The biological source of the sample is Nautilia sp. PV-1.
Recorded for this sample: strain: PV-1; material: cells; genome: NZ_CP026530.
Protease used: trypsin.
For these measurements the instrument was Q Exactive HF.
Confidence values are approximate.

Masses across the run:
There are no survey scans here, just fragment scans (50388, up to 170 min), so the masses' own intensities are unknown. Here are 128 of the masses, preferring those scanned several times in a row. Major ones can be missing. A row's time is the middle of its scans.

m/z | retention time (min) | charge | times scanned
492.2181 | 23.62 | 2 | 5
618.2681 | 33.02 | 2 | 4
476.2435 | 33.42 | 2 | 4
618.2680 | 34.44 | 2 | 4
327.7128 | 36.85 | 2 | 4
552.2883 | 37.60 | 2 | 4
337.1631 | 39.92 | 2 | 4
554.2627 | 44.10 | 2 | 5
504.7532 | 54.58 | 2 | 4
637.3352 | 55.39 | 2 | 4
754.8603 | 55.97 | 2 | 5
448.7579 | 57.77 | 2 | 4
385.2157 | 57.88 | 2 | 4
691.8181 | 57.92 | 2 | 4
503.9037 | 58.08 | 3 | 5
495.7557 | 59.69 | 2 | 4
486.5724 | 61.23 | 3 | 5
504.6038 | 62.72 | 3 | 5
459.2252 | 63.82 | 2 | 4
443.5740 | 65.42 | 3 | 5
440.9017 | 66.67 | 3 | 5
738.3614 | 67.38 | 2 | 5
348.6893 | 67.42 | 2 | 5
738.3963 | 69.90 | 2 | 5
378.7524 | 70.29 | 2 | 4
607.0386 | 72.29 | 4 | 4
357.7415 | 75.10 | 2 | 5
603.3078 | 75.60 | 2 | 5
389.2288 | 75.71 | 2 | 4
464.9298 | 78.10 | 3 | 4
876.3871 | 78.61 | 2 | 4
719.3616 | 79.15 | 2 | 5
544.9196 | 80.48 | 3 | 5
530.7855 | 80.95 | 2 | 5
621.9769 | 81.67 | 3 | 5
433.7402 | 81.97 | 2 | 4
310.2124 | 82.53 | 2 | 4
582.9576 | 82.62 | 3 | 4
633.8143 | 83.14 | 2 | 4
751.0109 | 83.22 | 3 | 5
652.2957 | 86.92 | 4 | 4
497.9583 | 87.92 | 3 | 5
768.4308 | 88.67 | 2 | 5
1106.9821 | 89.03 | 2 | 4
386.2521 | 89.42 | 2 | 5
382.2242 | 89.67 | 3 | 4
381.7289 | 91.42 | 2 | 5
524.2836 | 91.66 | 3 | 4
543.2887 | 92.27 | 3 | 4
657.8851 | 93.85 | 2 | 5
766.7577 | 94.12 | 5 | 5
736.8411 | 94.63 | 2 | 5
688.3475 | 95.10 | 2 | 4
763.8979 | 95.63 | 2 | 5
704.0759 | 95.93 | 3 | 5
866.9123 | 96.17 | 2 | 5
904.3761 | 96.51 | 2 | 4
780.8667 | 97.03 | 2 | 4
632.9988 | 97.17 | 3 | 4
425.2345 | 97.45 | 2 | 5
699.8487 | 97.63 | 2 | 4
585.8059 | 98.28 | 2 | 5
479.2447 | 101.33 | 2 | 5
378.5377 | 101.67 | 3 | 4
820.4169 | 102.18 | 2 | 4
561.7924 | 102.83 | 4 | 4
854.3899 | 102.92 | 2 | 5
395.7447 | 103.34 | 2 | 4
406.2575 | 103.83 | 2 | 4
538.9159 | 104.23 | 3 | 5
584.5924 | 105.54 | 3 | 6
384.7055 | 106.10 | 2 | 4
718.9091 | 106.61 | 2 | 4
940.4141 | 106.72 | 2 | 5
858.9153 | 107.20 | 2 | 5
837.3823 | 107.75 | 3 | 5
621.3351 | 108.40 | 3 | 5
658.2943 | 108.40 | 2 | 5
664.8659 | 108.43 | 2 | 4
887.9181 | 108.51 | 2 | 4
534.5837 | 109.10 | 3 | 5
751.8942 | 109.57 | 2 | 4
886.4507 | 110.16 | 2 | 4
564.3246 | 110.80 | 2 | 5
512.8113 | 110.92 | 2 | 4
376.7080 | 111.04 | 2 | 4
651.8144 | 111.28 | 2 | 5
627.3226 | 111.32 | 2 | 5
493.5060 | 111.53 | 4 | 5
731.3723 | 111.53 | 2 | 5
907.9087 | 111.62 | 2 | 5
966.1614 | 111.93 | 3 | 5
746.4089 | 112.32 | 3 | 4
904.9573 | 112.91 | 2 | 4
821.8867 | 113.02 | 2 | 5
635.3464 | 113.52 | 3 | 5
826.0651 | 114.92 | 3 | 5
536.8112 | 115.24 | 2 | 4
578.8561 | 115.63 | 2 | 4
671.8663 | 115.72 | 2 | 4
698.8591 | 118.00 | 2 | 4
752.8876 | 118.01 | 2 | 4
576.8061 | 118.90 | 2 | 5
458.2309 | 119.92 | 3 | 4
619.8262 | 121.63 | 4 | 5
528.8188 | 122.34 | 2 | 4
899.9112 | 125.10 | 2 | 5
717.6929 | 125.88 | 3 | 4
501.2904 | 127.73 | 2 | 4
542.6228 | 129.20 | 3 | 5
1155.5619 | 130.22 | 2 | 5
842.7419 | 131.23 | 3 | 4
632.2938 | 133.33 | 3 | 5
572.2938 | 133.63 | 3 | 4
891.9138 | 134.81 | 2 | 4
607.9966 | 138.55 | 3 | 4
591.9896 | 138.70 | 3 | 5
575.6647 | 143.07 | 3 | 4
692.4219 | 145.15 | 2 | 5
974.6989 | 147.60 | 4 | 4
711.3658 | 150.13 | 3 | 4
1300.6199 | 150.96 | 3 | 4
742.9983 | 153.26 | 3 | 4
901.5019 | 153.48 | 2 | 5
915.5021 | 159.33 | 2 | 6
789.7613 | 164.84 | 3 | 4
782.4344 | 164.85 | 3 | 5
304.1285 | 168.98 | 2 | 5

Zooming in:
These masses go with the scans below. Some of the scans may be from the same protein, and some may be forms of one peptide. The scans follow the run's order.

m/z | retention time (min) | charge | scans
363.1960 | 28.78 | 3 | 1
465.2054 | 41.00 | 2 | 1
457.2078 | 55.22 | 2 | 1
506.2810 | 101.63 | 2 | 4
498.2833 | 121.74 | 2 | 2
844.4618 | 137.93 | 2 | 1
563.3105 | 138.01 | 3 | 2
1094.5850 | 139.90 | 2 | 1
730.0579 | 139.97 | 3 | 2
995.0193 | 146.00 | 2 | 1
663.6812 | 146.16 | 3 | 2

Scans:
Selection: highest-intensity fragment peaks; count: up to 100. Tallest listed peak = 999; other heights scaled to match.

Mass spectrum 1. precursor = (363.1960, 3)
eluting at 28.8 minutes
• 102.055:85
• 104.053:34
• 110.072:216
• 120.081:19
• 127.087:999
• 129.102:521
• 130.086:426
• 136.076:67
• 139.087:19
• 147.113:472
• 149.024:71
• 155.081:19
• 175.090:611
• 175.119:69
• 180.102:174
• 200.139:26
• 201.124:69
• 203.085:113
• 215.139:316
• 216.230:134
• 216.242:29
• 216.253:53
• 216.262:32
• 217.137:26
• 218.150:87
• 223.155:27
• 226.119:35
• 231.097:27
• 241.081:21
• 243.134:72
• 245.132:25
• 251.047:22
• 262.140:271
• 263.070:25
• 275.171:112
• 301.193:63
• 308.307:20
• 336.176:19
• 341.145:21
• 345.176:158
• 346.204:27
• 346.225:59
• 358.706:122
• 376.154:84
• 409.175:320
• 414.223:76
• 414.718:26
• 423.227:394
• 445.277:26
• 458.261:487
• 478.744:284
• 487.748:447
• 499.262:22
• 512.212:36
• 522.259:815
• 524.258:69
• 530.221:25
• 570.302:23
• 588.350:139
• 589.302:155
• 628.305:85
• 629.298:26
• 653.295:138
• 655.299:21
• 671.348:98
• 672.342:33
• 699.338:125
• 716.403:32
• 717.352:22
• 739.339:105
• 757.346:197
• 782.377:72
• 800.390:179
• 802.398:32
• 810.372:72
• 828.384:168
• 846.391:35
Ions assigned:
mz,ion
102.055,immonium E
129.102,y1-H2O
130.086,y1-NH3
147.113,y1
200.139,y2-H2O
201.124,y2-NH3
215.139,a2
218.150,y2
243.134,b2
275.171,y3
301.193,y6 2+
346.204,y4
358.706,y7 2+
414.223,y8-H2O 2+
414.718,y8-NH3 2+
423.227,y8 2+
445.277,y5
478.744,y9-H2O 2+
487.748,y9 2+
530.221,EEDR internal
716.403,y7
Possible identities:
  LEEDRVAGAK | very high

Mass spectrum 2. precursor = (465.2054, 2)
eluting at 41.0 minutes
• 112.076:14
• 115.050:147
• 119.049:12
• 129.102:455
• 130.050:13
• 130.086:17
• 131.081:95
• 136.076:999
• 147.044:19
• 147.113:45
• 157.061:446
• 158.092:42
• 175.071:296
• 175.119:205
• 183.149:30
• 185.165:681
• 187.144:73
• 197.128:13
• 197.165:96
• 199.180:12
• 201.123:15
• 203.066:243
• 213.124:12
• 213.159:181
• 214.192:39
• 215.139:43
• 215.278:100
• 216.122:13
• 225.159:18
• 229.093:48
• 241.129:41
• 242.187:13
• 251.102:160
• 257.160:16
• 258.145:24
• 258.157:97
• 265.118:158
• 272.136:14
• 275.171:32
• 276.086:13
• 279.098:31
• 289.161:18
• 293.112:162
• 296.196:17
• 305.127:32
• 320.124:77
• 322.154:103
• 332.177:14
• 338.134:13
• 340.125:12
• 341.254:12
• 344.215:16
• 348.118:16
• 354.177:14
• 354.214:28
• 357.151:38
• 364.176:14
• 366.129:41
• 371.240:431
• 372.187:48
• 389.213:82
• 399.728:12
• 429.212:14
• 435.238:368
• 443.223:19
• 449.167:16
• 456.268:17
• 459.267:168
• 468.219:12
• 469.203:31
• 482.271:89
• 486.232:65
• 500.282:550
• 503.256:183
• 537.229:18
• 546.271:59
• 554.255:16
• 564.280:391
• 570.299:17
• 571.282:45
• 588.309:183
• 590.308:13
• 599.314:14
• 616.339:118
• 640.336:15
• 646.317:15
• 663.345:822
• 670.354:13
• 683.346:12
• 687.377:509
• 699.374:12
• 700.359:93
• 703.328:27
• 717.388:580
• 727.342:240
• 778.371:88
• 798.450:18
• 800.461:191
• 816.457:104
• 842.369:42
Ions assigned:
mz,ion
136.076,immonium Y
158.092,y1-NH3
175.071,a2
175.119,y1
203.066,b2
258.157,y2-CH4SO
305.127,y2-NH3
322.154,y2
332.177,y5-CH4SO 2+
338.134,a3
348.118,b3-H2O
364.176,y5 2+
366.129,b3
371.240,y3-CH4SO
435.238,y3
500.282,y4-CH4SO
546.271,y4-H2O
564.280,y4
663.345,y5-CH4SO
727.342,y5
778.371,y6-CH4SO
842.369,y6
Possible identities:
  SDYEIM[+15.9949]R | very high
Likely also present: IVTLNNQK, 2+, precursor 465.27. Ions: y1 147.113, b2 213.159, y2 275.171, y3 389.213, y4 503.256, y5 616.339, y6 717.388, y7 816.457

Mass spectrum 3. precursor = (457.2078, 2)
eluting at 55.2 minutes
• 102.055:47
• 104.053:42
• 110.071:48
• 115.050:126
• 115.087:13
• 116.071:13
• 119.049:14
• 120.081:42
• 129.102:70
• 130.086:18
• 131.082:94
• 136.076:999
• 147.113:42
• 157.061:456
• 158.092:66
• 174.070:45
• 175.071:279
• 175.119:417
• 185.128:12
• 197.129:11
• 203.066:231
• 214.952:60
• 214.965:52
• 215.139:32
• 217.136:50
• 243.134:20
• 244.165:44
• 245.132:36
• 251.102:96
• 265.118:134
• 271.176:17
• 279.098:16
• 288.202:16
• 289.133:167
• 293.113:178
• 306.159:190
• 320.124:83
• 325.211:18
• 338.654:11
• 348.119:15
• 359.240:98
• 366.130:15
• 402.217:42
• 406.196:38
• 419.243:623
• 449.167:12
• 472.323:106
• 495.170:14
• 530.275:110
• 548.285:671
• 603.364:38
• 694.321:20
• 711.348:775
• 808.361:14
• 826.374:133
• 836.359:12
Compared with scan 2, this peptide measures about 16.00 Da lighter. Recurring here: that scan's b2, b3 and y1. Shifted by that mass: scan 2's y2 to 306.159, y3 to 419.243, y4 to 548.285, y5 to 711.348, y6 to 826.374.
Ions assigned:
mz,ion
102.055,immonium E
104.053,immonium M
136.076,immonium Y
158.092,y1-NH3
175.071,a2
175.119,y1
203.066,b2
215.139,EI-CO internal
217.136,IM-CO internal
243.134,EI internal
245.132,IM internal
251.102,DY-CO internal
265.118,YE-CO internal
279.098,DY internal
289.133,y2-NH3
293.113,YE internal
306.159,y2
348.119,b3-H2O
366.130,b3
402.217,y3-NH3
406.196,YEI internal
419.243,y3
495.170,b4
530.275,y4-H2O
548.285,y4
694.321,y5-NH3
711.348,y5
808.361,y6-H2O
826.374,y6
Possible identities:
  SDYEIMR | very high

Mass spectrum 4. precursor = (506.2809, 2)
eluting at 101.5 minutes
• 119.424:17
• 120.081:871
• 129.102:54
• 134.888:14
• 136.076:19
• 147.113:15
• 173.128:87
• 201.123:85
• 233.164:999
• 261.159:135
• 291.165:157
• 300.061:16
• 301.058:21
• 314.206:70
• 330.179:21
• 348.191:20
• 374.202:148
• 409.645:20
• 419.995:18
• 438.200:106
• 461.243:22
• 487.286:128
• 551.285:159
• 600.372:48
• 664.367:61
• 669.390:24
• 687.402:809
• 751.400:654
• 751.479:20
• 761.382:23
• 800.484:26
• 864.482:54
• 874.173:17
Ions assigned:
mz,ion
120.081,immonium F
129.102,y1-H2O
147.113,y1
173.128,IS-CO internal
201.123,IS internal
233.164,a2
261.159,b2
291.165,y3
314.206,ISI internal
330.179,b3-H2O
348.191,b3
374.202,y4-CH4SO
438.200,y4
461.243,SILM[+15.9949] internal
487.286,y5-CH4SO
551.285,y5
600.372,y6-CH4SO
664.367,y6
687.402,y7-CH4SO
751.400,y7
800.484,y8-CH4SO
864.482,y8
Possible identities:
  FISILM[+15.9949]GSK | very high

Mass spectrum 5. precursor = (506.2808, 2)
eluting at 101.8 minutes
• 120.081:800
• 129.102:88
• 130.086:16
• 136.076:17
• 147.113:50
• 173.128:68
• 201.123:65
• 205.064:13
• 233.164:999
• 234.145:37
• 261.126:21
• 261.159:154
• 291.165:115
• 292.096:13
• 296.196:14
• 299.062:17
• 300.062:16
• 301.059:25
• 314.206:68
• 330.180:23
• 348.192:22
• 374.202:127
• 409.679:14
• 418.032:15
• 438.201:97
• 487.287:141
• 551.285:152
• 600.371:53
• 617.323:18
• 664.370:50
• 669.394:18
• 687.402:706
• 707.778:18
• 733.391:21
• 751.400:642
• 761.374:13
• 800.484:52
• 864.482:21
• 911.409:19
The same precursor as scan 4 and at about the same time. Shared peaks include scan 4's b3, y1, y3, y4, y5, y6, y7 and y8.
Ions assigned:
mz,ion
120.081,immonium F
129.102,y1-H2O
130.086,y1-NH3
147.113,y1
173.128,IS-CO internal
201.123,IS internal
205.064,M[+15.9949]G internal
233.164,a2
234.145,y2
261.126,LM[+15.9949] internal
261.159,b2
291.165,y3
292.096,M[+15.9949]GS internal
296.196,ISI-H2O internal
314.206,ISI internal
330.180,b3-H2O
348.192,b3
374.202,y4-CH4SO
438.201,y4
487.287,y5-CH4SO
551.285,y5
600.371,y6-CH4SO
664.370,y6
687.402,y7-CH4SO
733.391,y7-H2O
751.400,y7
800.484,y8-CH4SO
864.482,y8
Possible identities:
  FISILM[+15.9949]GSK | very high

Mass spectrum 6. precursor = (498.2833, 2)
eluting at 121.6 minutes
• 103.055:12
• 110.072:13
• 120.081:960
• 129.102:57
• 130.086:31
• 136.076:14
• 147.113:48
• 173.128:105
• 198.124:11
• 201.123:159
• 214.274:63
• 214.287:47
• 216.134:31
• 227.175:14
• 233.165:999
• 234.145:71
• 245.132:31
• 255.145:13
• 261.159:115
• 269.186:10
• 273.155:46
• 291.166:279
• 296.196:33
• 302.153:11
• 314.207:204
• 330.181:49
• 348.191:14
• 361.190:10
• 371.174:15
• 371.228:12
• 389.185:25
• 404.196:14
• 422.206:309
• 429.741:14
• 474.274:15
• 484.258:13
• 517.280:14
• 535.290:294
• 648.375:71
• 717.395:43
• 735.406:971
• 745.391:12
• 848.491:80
Relative to scan 5, the neutral mass is about 16.00 Da lighter. Recurring here: scan 5's b2, b3, y1, y2 and y3. Moved by the same mass: scan 5's y4 to 422.206, y5 to 535.290, y6 to 648.375, y7 to 735.406, y8 to 848.491.
Ions assigned:
mz,ion
120.081,immonium F
129.102,y1-H2O
130.086,y1-NH3
147.113,y1
173.128,IS-CO internal
201.123,IS internal
216.134,y2-H2O
227.175,IL internal
233.165,a2
234.145,y2
245.132,LM internal
261.159,b2
273.155,y3-H2O
291.166,y3
296.196,ISI-H2O internal
302.153,LMG internal
314.207,ISI internal
330.181,b3-H2O
348.191,b3
389.185,LMGS internal
404.196,y4-H2O
422.206,y4
517.280,y5-H2O
535.290,y5
648.375,y6
717.395,y7-H2O
735.406,y7
848.491,y8
Possible identities:
  FISILMGSK | very high

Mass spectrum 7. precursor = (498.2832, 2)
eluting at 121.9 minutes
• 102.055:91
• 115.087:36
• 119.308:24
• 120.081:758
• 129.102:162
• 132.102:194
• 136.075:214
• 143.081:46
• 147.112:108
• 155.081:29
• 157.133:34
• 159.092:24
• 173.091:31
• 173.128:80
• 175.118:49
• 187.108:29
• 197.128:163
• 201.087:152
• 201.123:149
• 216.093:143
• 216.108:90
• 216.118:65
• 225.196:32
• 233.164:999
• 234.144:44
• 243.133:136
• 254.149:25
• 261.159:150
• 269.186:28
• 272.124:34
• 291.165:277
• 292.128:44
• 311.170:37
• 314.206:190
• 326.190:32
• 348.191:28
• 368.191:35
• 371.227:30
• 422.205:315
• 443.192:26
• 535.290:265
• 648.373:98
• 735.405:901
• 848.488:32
Same precursor as scan 6 and at about the same time. The peaks in common include that scan's y1, y2, y3, y4, y5, y6, y7 and y8.
Ions assigned:
mz,ion
120.081,immonium F
129.102,y1-H2O
147.112,y1
173.128,IS-CO internal
201.123,IS internal
233.164,a2
234.144,y2
261.159,b2
291.165,y3
314.206,ISI internal
348.191,b3
422.205,y4
535.290,y5
648.373,y6
735.405,y7
848.488,y8
Possible identities:
  FISILMGSK | very high

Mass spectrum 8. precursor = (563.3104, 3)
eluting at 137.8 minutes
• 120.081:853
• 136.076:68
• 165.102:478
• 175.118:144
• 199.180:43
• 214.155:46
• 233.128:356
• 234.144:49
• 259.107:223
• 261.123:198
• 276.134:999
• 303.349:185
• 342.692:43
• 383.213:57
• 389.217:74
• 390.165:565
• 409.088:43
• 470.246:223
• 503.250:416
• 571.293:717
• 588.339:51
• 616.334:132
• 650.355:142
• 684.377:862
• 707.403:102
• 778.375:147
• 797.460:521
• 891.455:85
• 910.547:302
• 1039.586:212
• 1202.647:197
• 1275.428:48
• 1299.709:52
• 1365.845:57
Ions assigned:
mz,ion
120.081,immonium F
136.076,immonium Y
175.118,y1
233.128,PY-CO internal
259.107,b2-NH3
261.123,PY internal
276.134,b2
342.692,y6 2+
383.213,y3
389.217,b3
390.165,PYE internal
470.246,y4
503.250,IPYE internal
571.293,y5
616.334,PYELI internal
650.355,y11 2+
684.377,y6
778.375,b6
797.460,y7
891.455,b7
910.547,y8
1039.586,y9
1202.647,y10
1299.709,y11
Possible identities:
  FQIPYELIITSAHR | very high

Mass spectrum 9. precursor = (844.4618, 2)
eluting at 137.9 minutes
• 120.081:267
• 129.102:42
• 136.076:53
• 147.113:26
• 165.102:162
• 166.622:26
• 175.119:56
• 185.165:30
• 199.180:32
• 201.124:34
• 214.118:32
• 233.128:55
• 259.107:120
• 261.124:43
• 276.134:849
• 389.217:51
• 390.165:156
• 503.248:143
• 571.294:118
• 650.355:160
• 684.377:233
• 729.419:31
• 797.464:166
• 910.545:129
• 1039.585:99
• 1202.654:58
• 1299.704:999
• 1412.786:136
Same neutral mass as scan 8, in a different charge state and at about the same time. Shared peaks include that scan's y5, y6, y7, y8, y9, y10, y11 and y11 2+.
Ions assigned:
mz,ion
120.081,immonium F
136.076,immonium Y
175.119,y1
233.128,PY-CO internal
259.107,b2-NH3
261.124,PY internal
276.134,b2
389.217,b3
390.165,PYE internal
503.248,IPYE internal
571.294,y5
650.355,y11 2+
684.377,y6
729.419,PYELII internal
797.464,y7
910.545,y8
1039.585,y9
1202.654,y10
1299.704,y11
1412.786,y12
Possible identities:
  FQIPYELIITSAHR | very high

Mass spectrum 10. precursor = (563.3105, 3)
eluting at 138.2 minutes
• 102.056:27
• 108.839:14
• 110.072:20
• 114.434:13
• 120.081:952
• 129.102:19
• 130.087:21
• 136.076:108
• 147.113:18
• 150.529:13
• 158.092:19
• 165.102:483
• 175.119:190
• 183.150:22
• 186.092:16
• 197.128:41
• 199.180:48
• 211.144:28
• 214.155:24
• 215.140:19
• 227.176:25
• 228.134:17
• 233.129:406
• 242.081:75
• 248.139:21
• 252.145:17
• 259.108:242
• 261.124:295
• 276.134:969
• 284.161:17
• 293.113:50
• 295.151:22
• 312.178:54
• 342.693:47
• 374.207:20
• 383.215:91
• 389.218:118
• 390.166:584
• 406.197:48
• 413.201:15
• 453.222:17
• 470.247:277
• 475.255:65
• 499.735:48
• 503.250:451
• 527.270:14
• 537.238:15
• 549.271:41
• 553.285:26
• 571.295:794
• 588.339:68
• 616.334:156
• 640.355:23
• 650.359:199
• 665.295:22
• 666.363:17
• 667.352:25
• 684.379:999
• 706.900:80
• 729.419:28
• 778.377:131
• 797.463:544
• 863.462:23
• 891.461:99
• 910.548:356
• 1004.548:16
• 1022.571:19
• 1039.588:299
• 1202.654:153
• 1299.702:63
Same precursor as scan 8 and at about the same time. Shared peaks include that scan's y6, y6 2+, y7, y8, y9, y10, y11 and y11 2+.
Ions assigned:
mz,ion
102.056,immonium E
110.072,immonium H
120.081,immonium F
136.076,immonium Y
158.092,y1-NH3
175.119,y1
183.150,IP-CO internal
197.128,IT-H2O internal
199.180,LI-CO internal
211.144,IP internal
215.140,IT internal
227.176,LI internal
233.129,PY-CO internal
248.139,a2
259.108,b2-NH3
261.124,PY internal
276.134,b2
293.113,YE internal
295.151,y2-NH3
312.178,y2
342.693,y6 2+
374.207,IPY internal
383.215,y3
389.218,b3
390.166,PYE internal
406.197,YEL internal
453.222,y4-NH3
470.247,y4
503.250,IPYE internal
553.285,y5-H2O
571.295,y5
616.334,PYELI internal
650.359,y11 2+
666.363,y6-H2O
667.352,y6-NH3
684.379,y6
706.900,y12 2+
729.419,PYELII internal
778.377,b6
797.463,y7
863.462,a7
891.461,b7
910.548,y8
1004.548,b8
1022.571,y9-NH3
1039.588,y9
1202.654,y10
1299.702,y11
Possible identities:
  FQIPYELIITSAHR | very high

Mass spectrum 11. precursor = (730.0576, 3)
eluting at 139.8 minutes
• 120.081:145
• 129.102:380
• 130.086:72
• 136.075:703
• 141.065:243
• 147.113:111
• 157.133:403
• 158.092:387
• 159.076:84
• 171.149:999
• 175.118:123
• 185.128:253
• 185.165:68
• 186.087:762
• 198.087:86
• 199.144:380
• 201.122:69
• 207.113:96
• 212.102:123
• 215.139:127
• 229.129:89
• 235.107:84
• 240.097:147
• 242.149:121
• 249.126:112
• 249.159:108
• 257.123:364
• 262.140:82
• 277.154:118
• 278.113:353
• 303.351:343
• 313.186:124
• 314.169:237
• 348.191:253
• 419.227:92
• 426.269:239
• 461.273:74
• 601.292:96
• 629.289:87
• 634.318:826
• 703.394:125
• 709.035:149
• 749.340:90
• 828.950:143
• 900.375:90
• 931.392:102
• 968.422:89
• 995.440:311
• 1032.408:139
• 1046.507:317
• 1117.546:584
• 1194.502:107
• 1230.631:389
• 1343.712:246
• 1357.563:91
Ions assigned:
mz,ion
129.102,y1-H2O
130.086,y1-NH3
136.075,immonium Y
147.113,y1
158.092,a2
186.087,b2
201.122,y2-NH3
229.129,a3
240.097,b3-NH3
257.123,b3
313.186,ALQ internal
348.191,AYL internal
419.227,AAYL internal
426.269,LALQ internal
461.273,YLAL internal
703.394,y6
1046.507,y9
1117.546,y10
1230.631,y11
1343.712,y12
Possible identities:
  NAAYLALQILANNDDELKAK | high

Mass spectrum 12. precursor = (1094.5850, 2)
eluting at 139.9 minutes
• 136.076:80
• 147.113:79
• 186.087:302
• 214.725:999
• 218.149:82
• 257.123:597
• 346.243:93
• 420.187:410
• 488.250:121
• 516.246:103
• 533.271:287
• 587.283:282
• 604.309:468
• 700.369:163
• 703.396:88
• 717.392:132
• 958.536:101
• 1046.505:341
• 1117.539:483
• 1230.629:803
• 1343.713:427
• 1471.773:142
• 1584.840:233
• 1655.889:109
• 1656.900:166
Same neutral mass as scan 11, at another charge and at about the same time. The peaks in common include that scan's b2, b3, y1, y6, y9, y10, y11 and y12.
Ions assigned:
mz,ion
136.076,immonium Y
147.113,y1
186.087,b2
218.149,y2
257.123,b3
346.243,y3
420.187,b4
516.246,b5-NH3
533.271,b5
587.283,b6-NH3
604.309,b6
700.369,b7-NH3
703.396,y6
717.392,b7
958.536,b9
1046.505,y9
1117.539,y10
1230.629,y11
1343.713,y12
1471.773,y13
1584.840,y14
1655.889,y15
1656.900,y15 13C
Possible identities:
  NAAYLALQILANNDDELKAK | very high

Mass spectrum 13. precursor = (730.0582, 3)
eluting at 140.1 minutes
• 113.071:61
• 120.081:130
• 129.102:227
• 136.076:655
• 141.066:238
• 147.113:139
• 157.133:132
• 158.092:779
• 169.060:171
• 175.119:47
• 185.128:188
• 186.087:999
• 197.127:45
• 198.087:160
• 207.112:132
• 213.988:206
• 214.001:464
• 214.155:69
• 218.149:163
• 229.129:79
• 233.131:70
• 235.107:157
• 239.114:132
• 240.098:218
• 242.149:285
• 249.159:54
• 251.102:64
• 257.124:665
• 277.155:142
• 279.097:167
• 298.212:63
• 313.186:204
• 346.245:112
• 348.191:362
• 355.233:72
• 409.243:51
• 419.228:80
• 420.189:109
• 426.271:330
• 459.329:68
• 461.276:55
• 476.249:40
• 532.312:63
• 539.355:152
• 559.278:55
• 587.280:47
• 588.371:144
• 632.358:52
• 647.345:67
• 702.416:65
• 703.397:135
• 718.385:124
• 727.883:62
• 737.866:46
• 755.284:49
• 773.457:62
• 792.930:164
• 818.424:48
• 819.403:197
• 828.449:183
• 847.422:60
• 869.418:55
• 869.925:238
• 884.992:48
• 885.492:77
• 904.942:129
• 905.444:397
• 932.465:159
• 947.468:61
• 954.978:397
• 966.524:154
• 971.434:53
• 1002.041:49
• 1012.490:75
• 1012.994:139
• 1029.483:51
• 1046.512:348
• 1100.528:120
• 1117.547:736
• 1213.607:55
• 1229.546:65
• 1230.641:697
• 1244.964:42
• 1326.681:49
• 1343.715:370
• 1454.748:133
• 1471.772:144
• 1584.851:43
Same precursor as scan 11 and at about the same time. Shared peaks include scan 11's b2, b3, y1, y6, y9, y10, y11 and y12.
Ions assigned:
mz,ion
129.102,y1-H2O
136.076,immonium Y
147.113,y1
157.133,LA-CO internal
158.092,a2
169.060,b2-NH3
185.128,LA internal
186.087,b2
207.112,AY-CO internal
214.155,LQ-CO internal
218.149,y2
229.129,a3
235.107,AY internal
239.114,b3-H2O
240.098,b3-NH3
242.149,LQ internal
249.159,YL-CO internal
257.124,b3
277.155,YL internal
298.212,LAL internal
313.186,ALQ internal
346.245,y3
348.191,AYL internal
355.233,LQI internal
419.228,AAYL internal
420.189,b4
426.271,LALQ internal
459.329,y4
461.276,YLAL internal
559.278,y10 2+
587.280,b6-NH3
588.371,y5
703.397,y6
727.883,y13-NH3 2+
792.930,y14 2+
818.424,y7
828.449,y15 2+
884.992,y16 2+
885.492,y16 2+ 13C
932.465,y8
966.524,y17 2+
1002.041,y18 2+
1029.483,y9-NH3
1046.512,y9
1100.528,y10-NH3
1117.547,y10
1213.607,y11-NH3
1230.641,y11
1326.681,y12-NH3
1343.715,y12
1454.748,y13-NH3
1471.772,y13
1584.851,y14
Possible identities:
  NAAYLALQILANNDDELKAK | very high

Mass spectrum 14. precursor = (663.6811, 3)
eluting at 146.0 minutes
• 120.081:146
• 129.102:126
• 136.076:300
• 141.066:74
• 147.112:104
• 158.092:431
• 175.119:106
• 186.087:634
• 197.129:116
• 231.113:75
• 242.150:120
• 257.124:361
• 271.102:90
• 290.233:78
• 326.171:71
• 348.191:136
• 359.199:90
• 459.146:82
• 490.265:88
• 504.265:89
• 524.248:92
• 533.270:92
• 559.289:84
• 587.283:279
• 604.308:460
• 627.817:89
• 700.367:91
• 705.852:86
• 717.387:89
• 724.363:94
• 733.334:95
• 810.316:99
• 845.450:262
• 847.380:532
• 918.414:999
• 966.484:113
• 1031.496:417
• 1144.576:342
Against scan 11, this peptide measures about 199.13 Da lighter. Recurring here: scan 11's b2, b3 and y1. Shifted by that mass: that scan's y6 to 504.265 (y4 here), y9 to 847.380 (y7 here), y10 to 918.414 (y8 here), y11 to 1031.496 (y9 here), y12 to 1144.576 (y10 here).
Ions assigned:
mz,ion
129.102,y1-H2O
136.076,immonium Y
147.112,y1
158.092,a2
186.087,b2
242.150,LQ internal
257.124,b3
348.191,AYL internal
459.146,NNDD internal
504.265,y4
533.270,b5
587.283,b6-NH3
604.308,b6
627.817,y11-H2O 2+
700.367,b7-NH3
717.387,b7
733.334,y6
845.450,b8
847.380,y7
918.414,y8
1031.496,y9
1144.576,y10
Possible identities:
  NAAYLALQILANNDDELK | very high

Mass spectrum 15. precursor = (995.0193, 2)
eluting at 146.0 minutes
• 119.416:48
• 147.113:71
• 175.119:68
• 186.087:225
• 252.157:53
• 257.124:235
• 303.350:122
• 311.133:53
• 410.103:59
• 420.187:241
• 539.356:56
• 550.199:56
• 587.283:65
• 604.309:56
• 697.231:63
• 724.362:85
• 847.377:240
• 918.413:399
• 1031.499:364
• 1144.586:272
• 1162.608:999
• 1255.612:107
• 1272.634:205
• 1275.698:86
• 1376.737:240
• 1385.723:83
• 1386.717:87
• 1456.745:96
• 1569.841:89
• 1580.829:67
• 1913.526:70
The same neutral mass as scan 14, in a different charge state and at about the same time. Shared peaks include scan 14's b2, b3, b6, y1, y7, y8, y9 and y10.
Ions assigned:
mz,ion
147.113,y1
186.087,b2
257.124,b3
420.187,b4
587.283,b6-NH3
604.309,b6
847.377,y7
918.413,y8
1031.499,y9
1144.586,y10
1255.612,y11-NH3
1272.634,y11
1385.723,y12
1386.717,y12 13C
1569.841,y14
Possible identities:
  NAAYLALQILANNDDELK | very high

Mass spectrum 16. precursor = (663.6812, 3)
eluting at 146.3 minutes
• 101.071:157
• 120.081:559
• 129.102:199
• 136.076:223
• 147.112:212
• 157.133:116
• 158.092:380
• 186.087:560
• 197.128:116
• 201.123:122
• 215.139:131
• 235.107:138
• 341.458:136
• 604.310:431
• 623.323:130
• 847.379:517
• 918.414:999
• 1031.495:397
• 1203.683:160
Same precursor as scan 14 and at about the same time. Recurring here: scan 14's b2, b6, y1, y7, y8 and y9.
Ions assigned:
mz,ion
101.071,immonium Q
129.102,y1-H2O
136.076,immonium Y
147.112,y1
158.092,a2
186.087,b2
235.107,AY internal
604.310,b6
847.379,y7
918.414,y8
1031.495,y9
Possible identities:
  NAAYLALQILANNDDELK | high

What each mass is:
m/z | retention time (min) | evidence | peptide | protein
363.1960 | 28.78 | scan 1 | LEEDRVAGAK | purE
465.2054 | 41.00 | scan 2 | SDYEIM[+15.9949]R | purE
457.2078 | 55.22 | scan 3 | SDYEIMR | purE
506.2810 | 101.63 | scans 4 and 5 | FISILM[+15.9949]GSK | purE
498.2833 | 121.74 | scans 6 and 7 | FISILMGSK | purE
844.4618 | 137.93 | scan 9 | FQIPYELIITSAHR | purE
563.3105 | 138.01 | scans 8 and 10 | FQIPYELIITSAHR | purE
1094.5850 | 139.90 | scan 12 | NAAYLALQILANNDDELKAK | purE
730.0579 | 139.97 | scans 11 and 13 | NAAYLALQILANNDDELKAK | purE
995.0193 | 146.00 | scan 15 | NAAYLALQILANNDDELK | purE
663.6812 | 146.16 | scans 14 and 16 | NAAYLALQILANNDDELK | purE

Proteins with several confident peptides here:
- Scans 1, 2, 3, 4, 5, 6, 7, 8, 9, 10, 11, 12, 13, 14, 15 and 16: 6 peptides of N5-carboxyaminoimidazole ribonucleotide mutase (purE, B9L665, Nautilia profundicola). These scans cover residues 3-18, 27-40 and 122-151 of its 165 residues.